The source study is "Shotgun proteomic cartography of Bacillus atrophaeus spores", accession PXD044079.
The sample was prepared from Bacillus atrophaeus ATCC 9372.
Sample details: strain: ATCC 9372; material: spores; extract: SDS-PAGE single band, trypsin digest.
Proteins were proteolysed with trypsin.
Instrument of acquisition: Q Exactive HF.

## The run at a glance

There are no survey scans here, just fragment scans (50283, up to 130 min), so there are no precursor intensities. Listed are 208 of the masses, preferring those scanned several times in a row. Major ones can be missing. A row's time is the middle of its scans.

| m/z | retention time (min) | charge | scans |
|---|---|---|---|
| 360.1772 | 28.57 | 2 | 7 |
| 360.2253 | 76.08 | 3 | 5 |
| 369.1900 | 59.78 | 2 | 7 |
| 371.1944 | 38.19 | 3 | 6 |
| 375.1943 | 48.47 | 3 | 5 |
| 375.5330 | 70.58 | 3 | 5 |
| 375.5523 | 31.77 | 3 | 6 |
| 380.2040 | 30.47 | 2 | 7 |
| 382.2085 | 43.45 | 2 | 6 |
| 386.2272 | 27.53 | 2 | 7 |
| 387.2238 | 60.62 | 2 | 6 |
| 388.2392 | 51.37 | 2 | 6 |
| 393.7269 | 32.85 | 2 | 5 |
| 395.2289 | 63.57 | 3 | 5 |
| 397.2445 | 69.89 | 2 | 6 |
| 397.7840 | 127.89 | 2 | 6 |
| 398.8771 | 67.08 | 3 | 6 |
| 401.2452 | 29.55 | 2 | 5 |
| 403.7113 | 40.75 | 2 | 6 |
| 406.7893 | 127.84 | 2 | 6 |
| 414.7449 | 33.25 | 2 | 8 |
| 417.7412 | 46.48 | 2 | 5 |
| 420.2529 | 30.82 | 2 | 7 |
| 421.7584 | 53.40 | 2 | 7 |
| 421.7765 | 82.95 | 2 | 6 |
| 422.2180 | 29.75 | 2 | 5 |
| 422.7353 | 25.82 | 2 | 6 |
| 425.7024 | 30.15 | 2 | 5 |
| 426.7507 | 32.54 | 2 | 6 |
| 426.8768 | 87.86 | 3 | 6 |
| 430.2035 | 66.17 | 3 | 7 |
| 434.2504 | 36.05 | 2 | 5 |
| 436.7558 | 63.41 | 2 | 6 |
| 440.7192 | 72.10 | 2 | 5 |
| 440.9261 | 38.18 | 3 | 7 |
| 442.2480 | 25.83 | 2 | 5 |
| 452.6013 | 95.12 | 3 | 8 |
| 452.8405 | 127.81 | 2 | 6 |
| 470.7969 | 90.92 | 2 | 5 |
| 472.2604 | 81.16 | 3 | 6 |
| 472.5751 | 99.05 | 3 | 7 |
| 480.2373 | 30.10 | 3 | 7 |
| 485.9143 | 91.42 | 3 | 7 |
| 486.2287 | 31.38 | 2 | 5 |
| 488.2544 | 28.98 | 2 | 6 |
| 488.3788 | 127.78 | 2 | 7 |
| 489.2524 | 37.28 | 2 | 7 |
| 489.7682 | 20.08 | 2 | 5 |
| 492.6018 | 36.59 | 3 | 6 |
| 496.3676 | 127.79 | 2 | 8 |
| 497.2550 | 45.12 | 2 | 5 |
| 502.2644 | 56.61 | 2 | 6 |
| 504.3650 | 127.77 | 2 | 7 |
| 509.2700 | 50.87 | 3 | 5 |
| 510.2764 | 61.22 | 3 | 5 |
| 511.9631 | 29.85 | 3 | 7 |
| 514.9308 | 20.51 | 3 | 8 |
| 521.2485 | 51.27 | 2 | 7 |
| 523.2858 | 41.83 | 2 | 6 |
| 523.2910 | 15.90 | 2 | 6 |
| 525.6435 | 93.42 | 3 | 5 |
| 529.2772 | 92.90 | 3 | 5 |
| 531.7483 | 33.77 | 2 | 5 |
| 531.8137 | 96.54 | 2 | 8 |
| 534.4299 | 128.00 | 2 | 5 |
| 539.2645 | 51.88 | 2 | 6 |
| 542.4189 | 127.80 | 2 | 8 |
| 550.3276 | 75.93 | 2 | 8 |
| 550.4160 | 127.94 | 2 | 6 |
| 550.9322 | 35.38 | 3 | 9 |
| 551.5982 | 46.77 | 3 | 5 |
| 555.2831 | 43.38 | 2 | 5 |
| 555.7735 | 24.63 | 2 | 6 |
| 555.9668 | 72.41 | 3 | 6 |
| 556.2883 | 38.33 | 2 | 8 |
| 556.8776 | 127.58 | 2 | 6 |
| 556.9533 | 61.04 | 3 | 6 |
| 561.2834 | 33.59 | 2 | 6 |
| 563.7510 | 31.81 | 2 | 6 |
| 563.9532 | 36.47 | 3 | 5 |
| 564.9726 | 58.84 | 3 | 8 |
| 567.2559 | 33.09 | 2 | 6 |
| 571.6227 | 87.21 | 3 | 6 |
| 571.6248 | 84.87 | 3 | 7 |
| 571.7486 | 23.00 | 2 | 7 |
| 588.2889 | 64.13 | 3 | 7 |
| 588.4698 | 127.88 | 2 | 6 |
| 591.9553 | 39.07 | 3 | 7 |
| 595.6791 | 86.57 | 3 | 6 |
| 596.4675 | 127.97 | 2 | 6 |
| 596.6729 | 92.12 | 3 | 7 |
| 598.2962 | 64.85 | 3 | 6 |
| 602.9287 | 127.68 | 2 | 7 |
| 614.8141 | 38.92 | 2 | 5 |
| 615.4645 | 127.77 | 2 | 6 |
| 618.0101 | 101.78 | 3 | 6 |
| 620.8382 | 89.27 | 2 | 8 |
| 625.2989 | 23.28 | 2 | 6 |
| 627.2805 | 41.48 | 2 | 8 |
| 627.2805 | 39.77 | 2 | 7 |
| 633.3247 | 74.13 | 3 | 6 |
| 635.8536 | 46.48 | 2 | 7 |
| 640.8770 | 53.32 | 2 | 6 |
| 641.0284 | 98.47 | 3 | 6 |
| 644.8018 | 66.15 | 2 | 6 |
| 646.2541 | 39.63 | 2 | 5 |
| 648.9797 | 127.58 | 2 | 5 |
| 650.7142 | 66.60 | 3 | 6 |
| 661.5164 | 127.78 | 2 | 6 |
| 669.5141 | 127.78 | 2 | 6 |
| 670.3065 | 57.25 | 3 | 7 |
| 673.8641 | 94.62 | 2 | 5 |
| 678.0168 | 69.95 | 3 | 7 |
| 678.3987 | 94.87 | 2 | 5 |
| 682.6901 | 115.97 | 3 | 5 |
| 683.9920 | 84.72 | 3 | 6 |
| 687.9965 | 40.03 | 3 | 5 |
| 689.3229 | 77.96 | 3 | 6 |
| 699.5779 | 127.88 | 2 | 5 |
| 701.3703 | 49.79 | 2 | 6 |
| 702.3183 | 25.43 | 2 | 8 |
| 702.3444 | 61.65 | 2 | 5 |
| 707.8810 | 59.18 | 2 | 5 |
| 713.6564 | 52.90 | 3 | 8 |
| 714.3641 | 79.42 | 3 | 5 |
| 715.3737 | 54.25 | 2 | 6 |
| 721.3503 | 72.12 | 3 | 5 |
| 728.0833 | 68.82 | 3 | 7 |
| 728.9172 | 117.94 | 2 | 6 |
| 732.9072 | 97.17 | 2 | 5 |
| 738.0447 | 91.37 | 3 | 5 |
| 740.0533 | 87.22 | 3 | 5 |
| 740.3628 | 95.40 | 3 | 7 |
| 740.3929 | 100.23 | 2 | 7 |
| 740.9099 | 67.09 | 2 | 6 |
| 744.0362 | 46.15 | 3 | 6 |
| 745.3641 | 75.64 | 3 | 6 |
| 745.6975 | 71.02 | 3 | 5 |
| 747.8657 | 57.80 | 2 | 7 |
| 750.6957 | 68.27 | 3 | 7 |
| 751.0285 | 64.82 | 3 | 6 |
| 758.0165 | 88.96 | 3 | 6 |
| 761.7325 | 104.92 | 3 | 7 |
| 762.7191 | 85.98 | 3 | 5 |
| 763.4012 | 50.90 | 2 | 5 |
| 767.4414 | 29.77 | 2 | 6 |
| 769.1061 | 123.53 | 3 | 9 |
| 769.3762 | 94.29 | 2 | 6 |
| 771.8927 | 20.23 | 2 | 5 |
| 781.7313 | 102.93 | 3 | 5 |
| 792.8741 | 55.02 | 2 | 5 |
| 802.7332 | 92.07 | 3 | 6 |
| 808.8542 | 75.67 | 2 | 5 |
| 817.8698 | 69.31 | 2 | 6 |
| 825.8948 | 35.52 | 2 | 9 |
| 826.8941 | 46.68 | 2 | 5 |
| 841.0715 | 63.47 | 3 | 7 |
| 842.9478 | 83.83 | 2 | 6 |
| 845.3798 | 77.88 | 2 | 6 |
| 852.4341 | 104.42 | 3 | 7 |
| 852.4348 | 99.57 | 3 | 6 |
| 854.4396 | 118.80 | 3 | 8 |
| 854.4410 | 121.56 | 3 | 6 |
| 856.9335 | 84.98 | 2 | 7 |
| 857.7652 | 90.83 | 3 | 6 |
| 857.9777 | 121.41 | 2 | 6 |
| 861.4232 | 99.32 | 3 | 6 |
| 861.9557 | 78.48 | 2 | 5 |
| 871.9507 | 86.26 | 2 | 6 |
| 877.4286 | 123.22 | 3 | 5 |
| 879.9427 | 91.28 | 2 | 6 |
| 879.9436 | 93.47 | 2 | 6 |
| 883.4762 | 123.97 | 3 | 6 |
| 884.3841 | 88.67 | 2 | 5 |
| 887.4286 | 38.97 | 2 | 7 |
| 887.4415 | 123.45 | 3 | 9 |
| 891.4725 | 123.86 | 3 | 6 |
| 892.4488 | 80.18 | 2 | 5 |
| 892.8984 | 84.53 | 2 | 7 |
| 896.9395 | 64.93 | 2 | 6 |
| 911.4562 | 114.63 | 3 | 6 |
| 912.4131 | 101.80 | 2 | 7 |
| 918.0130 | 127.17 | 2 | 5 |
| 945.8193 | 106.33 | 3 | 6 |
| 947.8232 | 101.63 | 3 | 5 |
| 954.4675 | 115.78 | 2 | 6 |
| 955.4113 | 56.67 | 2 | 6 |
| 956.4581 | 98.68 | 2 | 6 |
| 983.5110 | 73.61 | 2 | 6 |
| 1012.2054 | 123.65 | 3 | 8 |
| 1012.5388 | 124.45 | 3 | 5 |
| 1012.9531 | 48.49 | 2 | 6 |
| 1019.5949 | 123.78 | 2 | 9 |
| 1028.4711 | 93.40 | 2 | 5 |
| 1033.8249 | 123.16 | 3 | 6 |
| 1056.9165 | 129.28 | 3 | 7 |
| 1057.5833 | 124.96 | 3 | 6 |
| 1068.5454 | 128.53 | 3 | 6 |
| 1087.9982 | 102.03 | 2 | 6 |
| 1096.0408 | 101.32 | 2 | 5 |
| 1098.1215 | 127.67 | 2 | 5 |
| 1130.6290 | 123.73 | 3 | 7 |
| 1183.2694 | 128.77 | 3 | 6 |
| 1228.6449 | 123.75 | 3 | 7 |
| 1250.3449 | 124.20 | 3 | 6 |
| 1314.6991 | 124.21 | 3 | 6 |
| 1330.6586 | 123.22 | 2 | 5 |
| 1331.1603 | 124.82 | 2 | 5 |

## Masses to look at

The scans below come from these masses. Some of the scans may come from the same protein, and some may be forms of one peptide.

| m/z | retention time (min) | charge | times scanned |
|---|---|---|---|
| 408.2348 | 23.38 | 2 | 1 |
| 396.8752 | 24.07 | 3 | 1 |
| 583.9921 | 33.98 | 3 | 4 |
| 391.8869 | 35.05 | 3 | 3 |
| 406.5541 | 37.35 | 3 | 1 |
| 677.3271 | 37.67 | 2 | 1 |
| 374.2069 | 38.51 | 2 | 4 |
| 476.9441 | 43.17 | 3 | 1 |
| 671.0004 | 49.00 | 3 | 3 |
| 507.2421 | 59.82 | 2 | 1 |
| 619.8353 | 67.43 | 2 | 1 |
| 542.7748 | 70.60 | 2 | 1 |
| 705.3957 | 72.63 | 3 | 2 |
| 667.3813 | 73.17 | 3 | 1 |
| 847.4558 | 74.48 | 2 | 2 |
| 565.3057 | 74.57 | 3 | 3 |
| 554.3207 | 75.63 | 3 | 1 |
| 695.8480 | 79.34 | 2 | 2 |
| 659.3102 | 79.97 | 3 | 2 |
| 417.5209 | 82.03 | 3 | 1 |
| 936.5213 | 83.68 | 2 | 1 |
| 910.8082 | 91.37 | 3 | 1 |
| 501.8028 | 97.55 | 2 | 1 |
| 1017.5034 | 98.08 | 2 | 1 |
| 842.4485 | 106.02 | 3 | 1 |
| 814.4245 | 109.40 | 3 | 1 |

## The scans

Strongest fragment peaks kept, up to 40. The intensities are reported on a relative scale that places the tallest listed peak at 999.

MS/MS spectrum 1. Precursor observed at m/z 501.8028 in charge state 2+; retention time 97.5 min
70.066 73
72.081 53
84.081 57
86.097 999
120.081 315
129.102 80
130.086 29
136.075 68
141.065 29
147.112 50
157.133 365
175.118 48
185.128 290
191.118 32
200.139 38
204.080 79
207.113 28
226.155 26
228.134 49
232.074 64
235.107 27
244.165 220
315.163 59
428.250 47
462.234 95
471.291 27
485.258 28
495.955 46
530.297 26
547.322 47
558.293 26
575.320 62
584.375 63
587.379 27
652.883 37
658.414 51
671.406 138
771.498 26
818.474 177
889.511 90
Ions assigned: 147.11 [y1], 244.17 [y2], 471.29 [y4], 584.38 [y5], 671.41 [y6], 818.47 [y7], 889.51 [y8], 185.13 [b2], 129.10 [y1-H2O], 130.09 [y1-NH3], 226.16 [y2-H2O], 157.13 [a2], 200.14 [int IN-CO], 207.11 [int FS-CO], 228.13 [int IN], 235.11 [int FS], 315.16 [int SIN], 428.25 [int SINI], 462.23 [int FSIN], 70.07 [immonium P], 84.08 [immonium K-NH3], 86.10 [immonium L/I], 120.08 [immonium F]
ID: IAFSINIPK
How sure: 99%
Source protein: Succinate--CoA ligase [ADP-forming] subunit beta (sucC, A0ABN3Z9V8)

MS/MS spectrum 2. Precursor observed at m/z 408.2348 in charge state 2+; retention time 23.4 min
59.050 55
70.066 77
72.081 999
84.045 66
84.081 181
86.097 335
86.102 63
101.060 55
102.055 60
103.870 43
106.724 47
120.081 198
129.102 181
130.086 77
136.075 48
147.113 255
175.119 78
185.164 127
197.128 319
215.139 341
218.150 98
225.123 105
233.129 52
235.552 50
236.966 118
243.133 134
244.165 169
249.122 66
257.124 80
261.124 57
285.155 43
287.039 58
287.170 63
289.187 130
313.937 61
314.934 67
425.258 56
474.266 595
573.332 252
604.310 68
Ions assigned: 147.11 [y1], 218.15 [y2], 289.19 [y3], 474.27 [y5], 573.33 [y6], 287.17 [y6²⁺], 243.13 [b2], 129.10 [y1-H2O], 130.09 [y1-NH3], 225.12 [b2-H2O], 102.06 [a1], 215.14 [a2], 257.12 [int GQA], 285.16 [int VGQ], 72.08 [immonium V], 84.05 [immonium E-H2O], 84.08 [immonium K-NH3], 86.10 [immonium L/I]
ID: ELVGQAAK
How sure: 99%
Source protein: Succinate--CoA ligase [ADP-forming] subunit beta (sucC, A0ABN3Z9V8)

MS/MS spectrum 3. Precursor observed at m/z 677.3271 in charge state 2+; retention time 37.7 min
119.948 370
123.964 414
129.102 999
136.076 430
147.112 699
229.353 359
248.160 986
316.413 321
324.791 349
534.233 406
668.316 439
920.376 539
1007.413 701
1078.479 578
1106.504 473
Ions assigned: 147.11 [y1], 248.16 [y2], 920.38 [b7], 1007.41 [b8], 1106.50 [b9], 129.10 [y1-H2O], 668.32 [prec-H2O²⁺], 136.08 [immonium Y]
ID: RPEMNYESVTK
How sure: 90%
Source protein: tRNA uridine 5-carboxymethylaminomethyl modification enzyme MnmG (mnmG, A0ABM5M390)

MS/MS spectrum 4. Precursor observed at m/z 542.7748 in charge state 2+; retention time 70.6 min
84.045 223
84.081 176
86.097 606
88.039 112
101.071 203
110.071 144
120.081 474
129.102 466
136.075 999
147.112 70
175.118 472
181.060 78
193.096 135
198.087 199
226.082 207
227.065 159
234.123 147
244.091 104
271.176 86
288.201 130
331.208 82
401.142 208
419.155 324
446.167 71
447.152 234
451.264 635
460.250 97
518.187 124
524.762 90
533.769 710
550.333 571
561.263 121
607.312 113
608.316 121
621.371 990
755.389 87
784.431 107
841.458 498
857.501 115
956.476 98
Ions assigned: 175.12 [y1], 288.20 [y2], 451.26 [y3], 550.33 [y4], 621.37 [y5], 784.43 [y6], 841.46 [y7], 956.48 [y8], 244.09 [b2], 271.18 [y2-NH3], 226.08 [b2-H2O], 227.07 [b2-NH3], 446.17 [b4-H2O], 447.15 [b4-NH3], 518.19 [b5-NH3], 101.07 [a1], 533.77 [prec-H2O²⁺], 84.05 [immonium Q-NH3], 86.10 [immonium L/I], 88.04 [immonium D], 136.08 [immonium Y]
ID: QDGYAVYLR
How sure: 99%
Source protein: Glycosyltransferase (BATR1942_14760, A0ABM5M178)

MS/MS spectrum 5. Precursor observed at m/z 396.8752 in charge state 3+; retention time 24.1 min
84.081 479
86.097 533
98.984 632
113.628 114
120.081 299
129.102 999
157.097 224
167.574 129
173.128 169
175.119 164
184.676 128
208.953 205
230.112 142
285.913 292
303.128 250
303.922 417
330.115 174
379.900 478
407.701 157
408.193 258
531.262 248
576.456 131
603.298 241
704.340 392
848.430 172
Ions assigned: 175.12 [y1], 603.30 [y5], 704.34 [y6], 157.10 [b2], 407.70 [y7-H2O²⁺], 408.19 [y7-NH3²⁺], 129.10 [a2], 230.11 [int TGA]
ID: GVVTQTGAHYR
How sure: 90%
Source protein: tRNA uridine 5-carboxymethylaminomethyl modification enzyme MnmG (mnmG, A0ABM5M390)

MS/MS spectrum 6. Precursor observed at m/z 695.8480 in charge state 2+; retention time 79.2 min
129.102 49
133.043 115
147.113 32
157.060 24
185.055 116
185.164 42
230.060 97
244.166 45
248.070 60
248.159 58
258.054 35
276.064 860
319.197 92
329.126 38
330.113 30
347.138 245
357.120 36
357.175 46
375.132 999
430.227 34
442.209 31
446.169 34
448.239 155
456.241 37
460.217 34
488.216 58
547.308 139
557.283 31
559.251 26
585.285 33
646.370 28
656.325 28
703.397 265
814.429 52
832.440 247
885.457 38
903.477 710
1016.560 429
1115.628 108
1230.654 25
Ions assigned: 147.11 [y1], 248.16 [y2], 319.20 [y3], 448.24 [y4], 547.31 [y5], 646.37 [y6], 703.40 [y7], 832.44 [y8], 903.48 [y9], 1016.56 [y10], 1115.63 [y11], 1230.65 [y12], 276.06 [b2], 375.13 [b3], 488.22 [b4], 559.25 [b5], 129.10 [y1-H2O], 430.23 [y4-H2O], 814.43 [y8-H2O], 885.46 [y9-H2O], 258.05 [b2-H2O], 357.12 [b3-H2O], 133.04 [a1], 248.07 [a2], 347.14 [a3], 357.18 [int AEGV]
ID: C[Carbamidomethyl]DVIAEGVVEATK
How sure: 99%
Source protein: Succinate--CoA ligase [ADP-forming] subunit beta (sucC, A0ABN3Z9V8)

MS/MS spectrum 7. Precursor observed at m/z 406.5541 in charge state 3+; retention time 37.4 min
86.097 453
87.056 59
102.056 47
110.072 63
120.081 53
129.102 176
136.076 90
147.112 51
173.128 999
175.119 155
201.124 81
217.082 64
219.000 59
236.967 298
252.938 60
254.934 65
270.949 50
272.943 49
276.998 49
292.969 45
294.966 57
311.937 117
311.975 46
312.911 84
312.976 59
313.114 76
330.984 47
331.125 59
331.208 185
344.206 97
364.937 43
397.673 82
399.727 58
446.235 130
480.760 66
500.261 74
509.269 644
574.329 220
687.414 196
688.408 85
Ions assigned: 175.12 [y1], 331.21 [y3], 446.24 [y4], 574.33 [y5], 687.41 [y6], 480.76 [y9²⁺], 509.27 [y10²⁺], 201.12 [b2], 399.73 [y7-H2O²⁺], 500.26 [y10-H2O²⁺], 173.13 [a2], 217.08 [int SE], 331.13 [int GGSE], 86.10 [immonium L/I], 102.06 [immonium E]
ID: SLGGSELKDGVR
How sure: 99%
Source protein: tRNA uridine 5-carboxymethylaminomethyl modification enzyme MnmG (mnmG, A0ABM5M390)

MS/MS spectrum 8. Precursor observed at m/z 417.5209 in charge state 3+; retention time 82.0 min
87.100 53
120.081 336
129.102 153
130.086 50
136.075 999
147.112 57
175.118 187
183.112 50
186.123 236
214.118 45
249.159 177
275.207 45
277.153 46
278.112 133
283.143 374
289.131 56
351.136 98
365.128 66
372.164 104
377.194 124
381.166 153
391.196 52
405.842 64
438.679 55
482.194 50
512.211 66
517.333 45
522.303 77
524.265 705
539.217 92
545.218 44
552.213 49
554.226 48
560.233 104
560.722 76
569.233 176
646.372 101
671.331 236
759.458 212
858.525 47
Ions assigned: 175.12 [y1], 522.30 [y4], 438.68 [y7²⁺], 512.21 [y8²⁺], 569.23 [y9²⁺], 560.23 [y9-H2O²⁺], 560.72 [y9-NH3²⁺], 120.08 [immonium F], 136.08 [immonium Y]
ID: LNFDSNALYR with a calcium ion in place of two protons (+37.947 Da); the site is not settled
How sure: 90%
Source protein: Succinate--CoA ligase [ADP-forming] subunit beta (sucC, A0ABN3Z9V8)

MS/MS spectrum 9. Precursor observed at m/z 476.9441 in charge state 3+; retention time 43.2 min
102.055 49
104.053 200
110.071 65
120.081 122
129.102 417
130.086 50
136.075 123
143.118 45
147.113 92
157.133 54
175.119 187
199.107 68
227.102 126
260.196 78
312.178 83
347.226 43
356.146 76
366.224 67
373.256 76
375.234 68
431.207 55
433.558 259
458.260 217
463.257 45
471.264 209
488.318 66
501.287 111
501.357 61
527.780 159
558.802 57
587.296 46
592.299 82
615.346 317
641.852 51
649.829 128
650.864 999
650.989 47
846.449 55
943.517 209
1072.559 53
Ions assigned: 175.12 [y1], 375.23 [y3], 488.32 [y4], 501.29 [y8²⁺], 558.80 [y9²⁺], 615.35 [y10²⁺], 650.86 [y11²⁺], 641.85 [y11-H2O²⁺], 102.06 [immonium E]
ID: KALDREEVILSR
How sure: 99%
Source protein: tRNA uridine 5-carboxymethylaminomethyl modification enzyme MnmG (mnmG, A0ABM5M390)

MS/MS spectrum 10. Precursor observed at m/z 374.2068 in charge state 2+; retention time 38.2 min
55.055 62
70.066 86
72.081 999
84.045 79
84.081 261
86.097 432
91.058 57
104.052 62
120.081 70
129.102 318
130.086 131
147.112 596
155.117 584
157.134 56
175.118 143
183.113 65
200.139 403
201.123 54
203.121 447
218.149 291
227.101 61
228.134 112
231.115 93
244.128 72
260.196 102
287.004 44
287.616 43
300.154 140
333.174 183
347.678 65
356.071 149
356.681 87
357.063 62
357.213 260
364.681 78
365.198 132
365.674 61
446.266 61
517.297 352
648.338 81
Ions assigned: 147.11 [y1], 218.15 [y2], 333.17 [y3], 446.27 [y4], 517.30 [y5], 648.34 [y6], 231.12 [b2], 129.10 [y1-H2O], 130.09 [y1-NH3], 200.14 [y2-H2O], 201.12 [y2-NH3], 203.12 [a2], 365.20 [prec-H2O²⁺], 300.15 [int ALD], 72.08 [immonium V], 84.08 [immonium K-NH3], 86.10 [immonium L/I], 104.05 [immonium M]
ID: VMALDAK
How sure: 99%
Source protein: Succinate--CoA ligase [ADP-forming] subunit beta (sucC, A0ABN3Z9V8)

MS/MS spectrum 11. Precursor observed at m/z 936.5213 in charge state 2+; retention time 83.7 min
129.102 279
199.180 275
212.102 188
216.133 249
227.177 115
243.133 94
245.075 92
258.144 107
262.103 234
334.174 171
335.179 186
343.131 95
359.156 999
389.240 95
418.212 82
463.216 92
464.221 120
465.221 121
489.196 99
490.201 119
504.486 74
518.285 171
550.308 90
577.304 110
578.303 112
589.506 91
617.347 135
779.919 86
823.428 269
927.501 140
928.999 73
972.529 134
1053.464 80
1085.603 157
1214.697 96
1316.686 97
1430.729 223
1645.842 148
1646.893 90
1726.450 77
Ions assigned: 389.24 [y3], 518.29 [y4], 617.35 [y5], 972.53 [y8], 1085.60 [y9], 1430.73 [y12], 779.92 [y13²⁺], 1645.84 [y14], 823.43 [y14²⁺], 227.18 [b2], 129.10 [y1-H2O], 258.14 [y2-H2O], 199.18 [a2], 927.50 [prec-H2O²⁺]
ID: LISKDTELNLQVEIEK
How sure: 99%
Source protein: Glycosyltransferase (BATR1942_14760, A0ABM5M178)

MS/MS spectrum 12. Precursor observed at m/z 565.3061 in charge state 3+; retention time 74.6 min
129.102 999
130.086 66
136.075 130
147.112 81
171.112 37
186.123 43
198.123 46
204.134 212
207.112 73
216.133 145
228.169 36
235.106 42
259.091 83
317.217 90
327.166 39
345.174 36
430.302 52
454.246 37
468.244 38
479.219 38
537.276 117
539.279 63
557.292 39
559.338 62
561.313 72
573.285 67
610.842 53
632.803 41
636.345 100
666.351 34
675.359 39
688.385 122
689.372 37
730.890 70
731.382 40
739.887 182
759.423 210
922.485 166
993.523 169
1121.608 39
Ions assigned: 147.11 [y1], 204.13 [y2], 317.22 [y3], 430.30 [y4], 559.34 [y5], 688.39 [y6], 759.42 [y7], 922.49 [y8], 993.52 [y9], 1121.61 [y10], 561.31 [y10²⁺], 610.84 [y11²⁺], 675.36 [y12²⁺], 739.89 [y13²⁺], 216.13 [b2], 345.17 [b3], 573.29 [b5], 468.24 [b8²⁺], 632.80 [b11²⁺], 129.10 [y1-H2O], 130.09 [y1-NH3], 186.12 [y2-H2O], 730.89 [y13-H2O²⁺], 731.38 [y13-NH3²⁺], 198.12 [b2-H2O], 327.17 [b3-H2O], 171.11 [int LG], 207.11 [int AY-CO], 228.17 [int VK], 235.11 [int AY], 259.09 [int EE], 136.08 [immonium Y]
ID: SKEEVKAYAEELLGK
How sure: 99%
Source protein: Succinate--CoA ligase [ADP-forming] subunit beta (sucC, A0ABN3Z9V8)

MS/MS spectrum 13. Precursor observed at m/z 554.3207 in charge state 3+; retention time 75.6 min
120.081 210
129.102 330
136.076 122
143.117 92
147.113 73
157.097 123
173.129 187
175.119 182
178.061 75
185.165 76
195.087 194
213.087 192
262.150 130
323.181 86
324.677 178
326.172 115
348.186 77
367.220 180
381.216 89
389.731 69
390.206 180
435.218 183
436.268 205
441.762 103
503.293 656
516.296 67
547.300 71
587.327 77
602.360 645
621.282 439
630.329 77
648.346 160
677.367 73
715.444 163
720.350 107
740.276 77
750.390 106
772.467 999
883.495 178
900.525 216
Ions assigned: 175.12 [y1], 262.15 [y2], 390.21 [y3], 503.29 [y4], 602.36 [y5], 715.44 [y6], 772.47 [y7], 900.53 [y8], 195.09 [b2], 323.18 [b3], 436.27 [b4], 648.35 [b6], 324.68 [b6²⁺], 381.22 [b7²⁺], 883.50 [y8-NH3], 441.76 [y8-H2O²⁺], 516.30 [b5-NH3], 630.33 [b6-H2O], 213.09 [int PD], 326.17 [int IPD]
ID: GHKIPDIQGLVLQSR
How sure: 99%
Source protein: Glycosyltransferase (BATR1942_14760, A0ABM5M178)

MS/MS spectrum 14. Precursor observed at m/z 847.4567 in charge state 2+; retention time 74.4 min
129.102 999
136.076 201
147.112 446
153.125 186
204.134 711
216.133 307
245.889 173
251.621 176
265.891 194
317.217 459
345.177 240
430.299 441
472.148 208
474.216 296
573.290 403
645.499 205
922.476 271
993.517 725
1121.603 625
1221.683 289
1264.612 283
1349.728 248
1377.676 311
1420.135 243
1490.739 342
Same neutral mass as scan 12, in a different charge state and at about the same time. The peaks in common include that scan's b5, y1, y2, y3, y4, y8, y9 and y10.
Ions assigned: 147.11 [y1], 204.13 [y2], 317.22 [y3], 430.30 [y4], 922.48 [y8], 993.52 [y9], 1121.60 [y10], 1349.73 [y12], 216.13 [b2], 345.18 [b3], 474.22 [b4], 573.29 [b5], 1264.61 [b11], 1377.68 [b12], 1490.74 [b13], 129.10 [y1-H2O], 136.08 [immonium Y]
ID: SKEEVKAYAEELLGK
How sure: 99%
Source protein: Succinate--CoA ligase [ADP-forming] subunit beta (sucC, A0ABN3Z9V8)

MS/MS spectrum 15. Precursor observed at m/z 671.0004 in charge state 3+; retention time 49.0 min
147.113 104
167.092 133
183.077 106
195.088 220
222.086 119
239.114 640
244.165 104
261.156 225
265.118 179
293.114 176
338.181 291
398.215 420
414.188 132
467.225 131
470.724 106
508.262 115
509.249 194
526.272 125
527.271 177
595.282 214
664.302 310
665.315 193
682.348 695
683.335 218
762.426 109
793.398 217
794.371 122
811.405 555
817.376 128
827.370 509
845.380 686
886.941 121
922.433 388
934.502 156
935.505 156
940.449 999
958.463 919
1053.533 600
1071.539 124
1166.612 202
Ions assigned: 147.11 [y1], 261.16 [y2], 398.22 [y3], 526.27 [y4], 811.41 [y7], 940.45 [y8], 470.72 [y8²⁺], 1053.53 [y9], 527.27 [y9²⁺], 1166.61 [y10], 886.94 [y15²⁺], 239.11 [b2], 338.18 [b3], 467.23 [b4], 595.28 [b5], 845.38 [b7], 958.46 [b8], 1071.54 [b9], 665.32 [b11²⁺], 508.26 [y4-H2O], 509.25 [y4-NH3], 793.40 [y7-H2O], 794.37 [y7-NH3], 922.43 [y8-H2O], 664.30 [b6-H2O], 827.37 [b7-H2O], 414.19 [b7-H2O²⁺]
ID: THVEQSYLIEEGVQHNK
How sure: 99%
Source protein: Glycosyltransferase (BATR1942_14760, A0ABM5M178)

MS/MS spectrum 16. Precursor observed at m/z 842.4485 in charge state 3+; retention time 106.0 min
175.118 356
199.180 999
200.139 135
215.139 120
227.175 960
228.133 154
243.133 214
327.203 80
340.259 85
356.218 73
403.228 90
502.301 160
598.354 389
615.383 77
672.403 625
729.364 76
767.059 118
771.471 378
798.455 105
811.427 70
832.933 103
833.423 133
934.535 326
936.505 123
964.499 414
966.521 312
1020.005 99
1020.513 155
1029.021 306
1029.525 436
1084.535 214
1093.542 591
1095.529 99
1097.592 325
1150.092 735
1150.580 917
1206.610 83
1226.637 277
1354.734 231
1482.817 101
Ions assigned: 175.12 [y1], 403.23 [y3], 502.30 [y4], 615.38 [y5], 672.40 [y6], 771.47 [y7], 934.54 [y8], 1097.59 [y9], 1226.64 [y10], 1354.73 [y11], 1482.82 [y12], 798.46 [y13²⁺], 964.50 [y16²⁺], 1029.02 [y17²⁺], 1093.54 [y18²⁺], 729.36 [y18³⁺], 1150.09 [y19²⁺], 767.06 [y19³⁺], 227.18 [b2], 340.26 [b3], 1020.01 [y17-H2O²⁺], 1020.51 [y17-NH3²⁺], 1084.54 [y18-H2O²⁺], 199.18 [a2], 215.14 [int IE-CO], 243.13 [int IE], 356.22 [int LIE], 1029.53 [y17²⁺ 13C]
ID: LLIEEGC[Carbamidomethyl]DIKKEYYVGLVLDR
How sure: 99%
Source protein: Succinate--CoA ligase [ADP-forming] subunit beta (sucC, A0ABN3Z9V8)

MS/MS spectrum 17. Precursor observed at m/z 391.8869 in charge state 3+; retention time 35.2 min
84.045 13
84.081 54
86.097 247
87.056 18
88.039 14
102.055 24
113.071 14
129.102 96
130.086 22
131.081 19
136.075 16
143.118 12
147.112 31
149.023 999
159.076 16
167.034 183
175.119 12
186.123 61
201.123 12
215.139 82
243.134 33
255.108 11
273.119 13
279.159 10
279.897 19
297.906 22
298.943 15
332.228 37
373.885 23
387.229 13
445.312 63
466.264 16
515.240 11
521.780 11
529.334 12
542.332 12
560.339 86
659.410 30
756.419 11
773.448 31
Ions assigned: 147.11 [y1], 332.23 [y3], 445.31 [y4], 560.34 [y5], 659.41 [y6], 773.45 [y7], 387.23 [y7²⁺], 466.26 [y9²⁺], 243.13 [b2], 515.24 [b5], 129.10 [y1-H2O], 130.09 [y1-NH3], 542.33 [y5-H2O], 756.42 [y7-NH3], 521.78 [y10-H2O²⁺], 215.14 [a2], 255.11 [int GTN-H2O], 273.12 [int GTN], 84.05 [immonium E-H2O], 84.08 [immonium K-NH3], 86.10 [immonium L/I], 87.06 [immonium N], 88.04 [immonium D], 102.06 [immonium E]
ID: LEGTNVDLGKK
How sure: 99%
Source protein: Succinate--CoA ligase [ADP-forming] subunit beta (sucC, A0ABN3Z9V8)

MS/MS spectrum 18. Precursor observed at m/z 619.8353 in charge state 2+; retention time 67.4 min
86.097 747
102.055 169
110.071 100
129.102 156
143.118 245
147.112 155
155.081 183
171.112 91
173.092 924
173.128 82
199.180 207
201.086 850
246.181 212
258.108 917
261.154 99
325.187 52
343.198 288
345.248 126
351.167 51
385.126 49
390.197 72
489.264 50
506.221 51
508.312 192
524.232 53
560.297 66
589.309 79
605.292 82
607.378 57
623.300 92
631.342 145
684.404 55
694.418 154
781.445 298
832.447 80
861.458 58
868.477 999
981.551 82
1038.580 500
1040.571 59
Ions assigned: 147.11 [y1], 246.18 [y2], 345.25 [y3], 508.31 [y4], 607.38 [y5], 694.42 [y6], 781.45 [y7], 868.48 [y8], 981.55 [y9], 1038.58 [y10], 201.09 [b2], 258.11 [b3], 129.10 [y1-H2O], 173.09 [a2], 143.12 [int GL-CO], 171.11 [int GL], 86.10 [immonium L/I], 102.06 [immonium E]
ID: AEGLSSSVYVVK
How sure: 99%
Source protein: Succinate--CoA ligase [ADP-forming] subunit beta (sucC, A0ABN3Z9V8)
Looks chimeric with: LISC[Carbamidomethyl]HLGNGASIAAVEGGK/3 at m/z 618.66, with 261.15 [y3], 390.20 [y4], 489.26 [y5], 631.34 [y7]

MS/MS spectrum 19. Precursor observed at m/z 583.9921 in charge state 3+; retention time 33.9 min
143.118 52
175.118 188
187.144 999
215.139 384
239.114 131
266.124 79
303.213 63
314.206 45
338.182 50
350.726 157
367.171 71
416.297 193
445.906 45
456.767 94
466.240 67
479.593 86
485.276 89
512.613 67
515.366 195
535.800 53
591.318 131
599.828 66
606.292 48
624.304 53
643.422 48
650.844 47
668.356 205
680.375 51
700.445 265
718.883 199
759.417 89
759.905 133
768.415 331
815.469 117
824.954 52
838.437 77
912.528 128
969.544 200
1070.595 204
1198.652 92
Ions assigned: 175.12 [y1], 303.21 [y2], 416.30 [y3], 515.37 [y4], 643.42 [y5], 700.45 [y6], 350.73 [y6²⁺], 815.47 [y7], 912.53 [y8], 456.77 [y8²⁺], 969.54 [y9], 485.28 [y9²⁺], 1070.60 [y10], 535.80 [y10²⁺], 1198.65 [y11], 599.83 [y11²⁺], 668.36 [y12²⁺], 718.88 [y13²⁺], 479.59 [y13³⁺], 768.42 [y14²⁺], 512.61 [y14³⁺], 824.95 [y15²⁺], 215.14 [b2], 314.21 [b3], 680.38 [b6], 838.44 [b8], 591.32 [y11-NH3²⁺], 759.42 [y14-H2O²⁺], 759.91 [y14-NH3²⁺], 187.14 [a2], 239.11 [int TH], 266.12 [int HQ], 338.18 [int VTH], 367.17 [int THQ], 466.24 [int VTHQ]
ID: TLVTHQTGPDGQVIKR
How sure: 99%
Source protein: Succinate--CoA ligase [ADP-forming] subunit beta (sucC, A0ABN3Z9V8)

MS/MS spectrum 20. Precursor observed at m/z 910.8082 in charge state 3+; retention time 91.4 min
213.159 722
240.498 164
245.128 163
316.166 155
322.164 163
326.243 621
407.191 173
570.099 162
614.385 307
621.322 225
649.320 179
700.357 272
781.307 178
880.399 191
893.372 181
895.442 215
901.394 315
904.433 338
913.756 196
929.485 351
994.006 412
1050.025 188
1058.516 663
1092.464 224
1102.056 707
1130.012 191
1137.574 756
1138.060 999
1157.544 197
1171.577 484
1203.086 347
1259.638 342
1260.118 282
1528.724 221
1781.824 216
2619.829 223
Ions assigned: 614.39 [y5], 929.49 [y17²⁺], 994.01 [y18²⁺], 1058.52 [y19²⁺], 1102.06 [y20²⁺], 1137.57 [y21²⁺], 1203.09 [y22²⁺], 1259.64 [y23²⁺], 213.16 [b2], 326.24 [b3], 1050.03 [b20-H2O²⁺], 316.17 [int LMA]
ID: IVLMASEEGGTEIEEVAEKTPEKIK
How sure: 90%
Source protein: Succinate--CoA ligase [ADP-forming] subunit beta (sucC, A0ABN3Z9V8)

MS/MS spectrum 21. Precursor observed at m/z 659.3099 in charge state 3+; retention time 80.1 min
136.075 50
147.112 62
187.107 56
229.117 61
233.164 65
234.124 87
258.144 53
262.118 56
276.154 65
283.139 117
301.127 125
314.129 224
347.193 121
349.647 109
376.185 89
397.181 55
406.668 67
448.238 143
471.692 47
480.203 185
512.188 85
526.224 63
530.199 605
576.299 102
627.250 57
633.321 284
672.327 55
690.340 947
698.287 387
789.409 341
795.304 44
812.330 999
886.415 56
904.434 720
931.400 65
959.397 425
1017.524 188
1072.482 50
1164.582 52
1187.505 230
Ions assigned: 147.11 [y1], 276.15 [y2], 347.19 [y3], 448.24 [y4], 576.30 [y6], 633.32 [y7], 690.34 [y8], 789.41 [y9], 904.43 [y10], 1017.52 [y11], 1164.58 [y12], 301.13 [b2], 530.20 [b5], 627.25 [b6], 314.13 [b6²⁺], 698.29 [b7], 349.65 [b7²⁺], 812.33 [b8], 406.67 [b8²⁺], 959.40 [b9], 480.20 [b9²⁺], 1072.48 [b10], 1187.51 [b11], 258.14 [y2-H2O], 672.33 [y8-H2O], 512.19 [b5-H2O], 795.30 [b8-NH3], 471.69 [b9-NH3²⁺], 931.40 [a9], 229.12 [int LD], 234.12 [int NF-CO], 262.12 [int NF], 283.14 [int PAN], 376.19 [int FLD], 136.08 [immonium Y]
ID: HYGGDPANFLDVGGGATAEK
How sure: 99%
Source protein: Succinate--CoA ligase [ADP-forming] subunit beta (sucC, A0ABN3Z9V8)

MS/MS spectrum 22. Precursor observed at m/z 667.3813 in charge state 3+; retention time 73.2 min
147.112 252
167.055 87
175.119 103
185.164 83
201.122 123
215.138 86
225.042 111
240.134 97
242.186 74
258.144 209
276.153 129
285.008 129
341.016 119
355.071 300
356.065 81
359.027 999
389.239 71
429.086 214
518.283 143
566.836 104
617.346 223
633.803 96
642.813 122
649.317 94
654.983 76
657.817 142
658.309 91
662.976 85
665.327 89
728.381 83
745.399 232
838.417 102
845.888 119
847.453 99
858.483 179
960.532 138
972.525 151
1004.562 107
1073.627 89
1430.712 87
Relative to scan 11, this peptide measures about 128.09 Da heavier. Shared peaks include scan 11's y3, y4, y5, y8 and y12.
Ions assigned: 147.11 [y1], 276.15 [y2], 389.24 [y3], 518.28 [y4], 617.35 [y5], 745.40 [y6], 858.48 [y7], 972.53 [y8], 1430.71 [y12], 242.19 [b2], 258.14 [y2-H2O], 728.38 [y6-NH3]
ID: KLISKDTELNLQVEIEK
How sure: 99%
Source protein: Glycosyltransferase (BATR1942_14760, A0ABM5M178)

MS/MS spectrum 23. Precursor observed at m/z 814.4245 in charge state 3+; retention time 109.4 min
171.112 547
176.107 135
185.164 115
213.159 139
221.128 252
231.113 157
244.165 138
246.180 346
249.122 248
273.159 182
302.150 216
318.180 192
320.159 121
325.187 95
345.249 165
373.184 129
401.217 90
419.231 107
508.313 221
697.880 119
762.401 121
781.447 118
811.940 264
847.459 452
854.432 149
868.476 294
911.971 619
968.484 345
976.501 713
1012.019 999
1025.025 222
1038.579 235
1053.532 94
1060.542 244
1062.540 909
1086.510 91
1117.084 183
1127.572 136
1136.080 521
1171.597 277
Against scan 18, the neutral mass is about 1202.60 Da heavier. Recurring here: scan 18's y2, y3, y4, y7, y8 and y10.
Ions assigned: 246.18 [y2], 345.25 [y3], 508.31 [y4], 781.45 [y7], 868.48 [y8], 1038.58 [y10], 697.88 [y13²⁺], 762.40 [y14²⁺], 811.94 [y15²⁺], 847.46 [y16²⁺], 911.97 [y17²⁺], 976.50 [y18²⁺], 1012.02 [y19²⁺], 1062.54 [y20²⁺], 1136.08 [y21²⁺], 1171.60 [y22²⁺], 171.11 [b2], 318.18 [b3], 419.23 [b4], 1053.53 [y20-H2O²⁺], 1127.57 [y21-NH3²⁺], 401.22 [b4-H2O], 221.13 [int FT-CO], 231.11 [int FT-H2O], 249.12 [int FT], 302.15 [int AFT-H2O], 320.16 [int AFT]
ID: VAFTAEEAVERAEGLSSSVYVVK
How sure: 99%
Source protein: Succinate--CoA ligase [ADP-forming] subunit beta (sucC, A0ABN3Z9V8)

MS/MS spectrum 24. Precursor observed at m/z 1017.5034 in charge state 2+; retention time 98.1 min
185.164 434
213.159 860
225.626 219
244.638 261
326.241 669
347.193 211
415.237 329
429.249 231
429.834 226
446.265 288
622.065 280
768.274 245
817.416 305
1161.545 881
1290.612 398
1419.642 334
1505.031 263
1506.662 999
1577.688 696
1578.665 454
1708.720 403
Ions assigned: 347.19 [y3], 446.27 [y4], 817.42 [y7], 1161.55 [y11], 1290.61 [y12], 1419.64 [y13], 1506.66 [y14], 1577.69 [y15], 1708.72 [y16], 213.16 [b2], 326.24 [b3], 185.16 [a2], 415.24 [int VLMA]
ID: IVLMASEEGGTEIEEVAEK
How sure: 99%
Source protein: Succinate--CoA ligase [ADP-forming] subunit beta (sucC, A0ABN3Z9V8)

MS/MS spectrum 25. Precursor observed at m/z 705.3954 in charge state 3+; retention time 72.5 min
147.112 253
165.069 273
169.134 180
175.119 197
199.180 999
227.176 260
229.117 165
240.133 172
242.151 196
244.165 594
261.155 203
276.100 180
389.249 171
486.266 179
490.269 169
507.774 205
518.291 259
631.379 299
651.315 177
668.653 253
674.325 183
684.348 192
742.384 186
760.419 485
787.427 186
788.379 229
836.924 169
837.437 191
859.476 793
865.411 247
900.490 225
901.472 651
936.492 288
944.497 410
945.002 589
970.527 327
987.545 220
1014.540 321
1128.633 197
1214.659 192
Compared with scan 11, this peptide measures about 242.14 Da heavier. Recurring here: that scan's b2. Moved by the same mass, divided by the ion's charge: scan 11's y3 to 631.38 (y5 here), y4 to 760.42 (y6 here), y5 to 859.48 (y7 here), y8 to 1214.66 (y10 here), y14²⁺ to 944.50 (y16²⁺ here).
Ions assigned: 147.11 [y1], 261.16 [y2], 389.25 [y3], 518.29 [y4], 631.38 [y5], 760.42 [y6], 859.48 [y7], 987.55 [y8], 1214.66 [y10], 944.50 [y16²⁺], 227.18 [b2], 787.43 [b7], 900.49 [b8], 1014.54 [b9], 507.77 [b9²⁺], 970.53 [y8-NH3], 199.18 [a2], 229.12 [int VE], 242.15 [int LQ], 945.00 [y16²⁺ 13C]
ID: LISKDTELNLQVEIEKNK
How sure: 99%
Source protein: Glycosyltransferase (BATR1942_14760, A0ABM5M178)

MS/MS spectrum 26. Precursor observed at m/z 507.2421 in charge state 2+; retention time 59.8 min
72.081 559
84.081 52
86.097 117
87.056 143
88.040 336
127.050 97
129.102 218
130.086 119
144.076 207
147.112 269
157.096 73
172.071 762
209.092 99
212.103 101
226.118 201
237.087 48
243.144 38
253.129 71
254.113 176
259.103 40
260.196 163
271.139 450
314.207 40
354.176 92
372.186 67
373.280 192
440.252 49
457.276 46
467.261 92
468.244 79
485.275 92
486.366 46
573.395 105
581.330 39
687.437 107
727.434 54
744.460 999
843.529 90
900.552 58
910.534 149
Ions assigned: 147.11 [y1], 260.20 [y2], 129.10 [y1-H2O], 130.09 [y1-NH3], 157.10 [a2], 84.08 [immonium K-NH3], 86.10 [immonium L/I]
ID: SPMYSGMIK
How sure: 90%
Source protein: tRNA uridine 5-carboxymethylaminomethyl modification enzyme MnmG (mnmG, A0ABM5M390)
Looks chimeric with: NGVGNSILIK/2 at m/z 507.80, with 172.07 [b2], 271.14 [b3], 373.28 [y3], 486.37 [y4], 573.40 [y5], 687.44 [y6], 744.46 [y7], 843.53 [y8], 900.55 [y9]

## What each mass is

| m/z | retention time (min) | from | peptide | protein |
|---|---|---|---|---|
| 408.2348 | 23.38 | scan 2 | ELVGQAAK | sucC |
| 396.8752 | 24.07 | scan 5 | GVVTQTGAHYR | mnmG |
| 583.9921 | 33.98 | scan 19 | TLVTHQTGPDGQVIKR | sucC |
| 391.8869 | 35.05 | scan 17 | LEGTNVDLGKK | sucC |
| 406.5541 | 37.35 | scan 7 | SLGGSELKDGVR | mnmG |
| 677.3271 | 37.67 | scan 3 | RPEMNYESVTK | mnmG |
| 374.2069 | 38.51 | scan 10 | VMALDAK | sucC |
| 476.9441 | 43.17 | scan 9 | KALDREEVILSR | mnmG |
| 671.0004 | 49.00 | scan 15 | THVEQSYLIEEGVQHNK | Glycosyltransferase (A0ABM5M178) |
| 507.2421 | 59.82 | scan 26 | SPMYSGMIK | mnmG |
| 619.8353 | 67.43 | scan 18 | AEGLSSSVYVVK | sucC |
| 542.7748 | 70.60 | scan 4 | QDGYAVYLR | Glycosyltransferase (A0ABM5M178) |
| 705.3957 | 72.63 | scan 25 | LISKDTELNLQVEIEKNK | Glycosyltransferase (A0ABM5M178) |
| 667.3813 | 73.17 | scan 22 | KLISKDTELNLQVEIEK | Glycosyltransferase (A0ABM5M178) |
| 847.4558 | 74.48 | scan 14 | SKEEVKAYAEELLGK | sucC |
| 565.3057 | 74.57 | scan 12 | SKEEVKAYAEELLGK | sucC |
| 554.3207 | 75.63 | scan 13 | GHKIPDIQGLVLQSR | Glycosyltransferase (A0ABM5M178) |
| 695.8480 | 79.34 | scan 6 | C[Carbamidomethyl]DVIAEGVVEATK | sucC |
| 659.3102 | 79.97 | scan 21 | HYGGDPANFLDVGGGATAEK | sucC |
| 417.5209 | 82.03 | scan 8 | LNFDSNALYR plus a calcium ion in place of two protons (+37.947 Da), site not determined | sucC |
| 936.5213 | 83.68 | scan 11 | LISKDTELNLQVEIEK | Glycosyltransferase (A0ABM5M178) |
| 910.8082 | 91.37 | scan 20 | IVLMASEEGGTEIEEVAEKTPEKIK | sucC |
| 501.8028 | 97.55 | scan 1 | IAFSINIPK | sucC |
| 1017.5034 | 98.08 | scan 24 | IVLMASEEGGTEIEEVAEK | sucC |
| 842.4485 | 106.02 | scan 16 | LLIEEGC[Carbamidomethyl]DIKKEYYVGLVLDR | sucC |
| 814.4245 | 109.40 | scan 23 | VAFTAEEAVERAEGLSSSVYVVK | sucC |

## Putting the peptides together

- Scans 1, 2, 6, 8, 10, 12, 14, 16, 17, 18, 19, 20, 21, 23 and 24: 14 peptides of Succinate--CoA ligase [ADP-forming] subunit beta (sucC, A0ABN3Z9V8). These scans cover residues 24-46, 65-116, 121-145, 163-179, 209-225, 278-297, 325-337 and 349-359 of its 385 residues.
- Scans 3, 5, 7, 9 and 26: 5 peptides of tRNA uridine 5-carboxymethylaminomethyl modification enzyme MnmG (mnmG, A0ABM5M390). These scans cover residues 138-148, 262-270, 394-405, 497-508 and 515-525 of its 628 residues.
- Scans 4, 11, 13, 15, 22 and 25: 6 peptides of Glycosyltransferase (BATR1942_14760, A0ABM5M178). These scans cover residues 416-447, 465-473 and 480-498 of its 520 residues.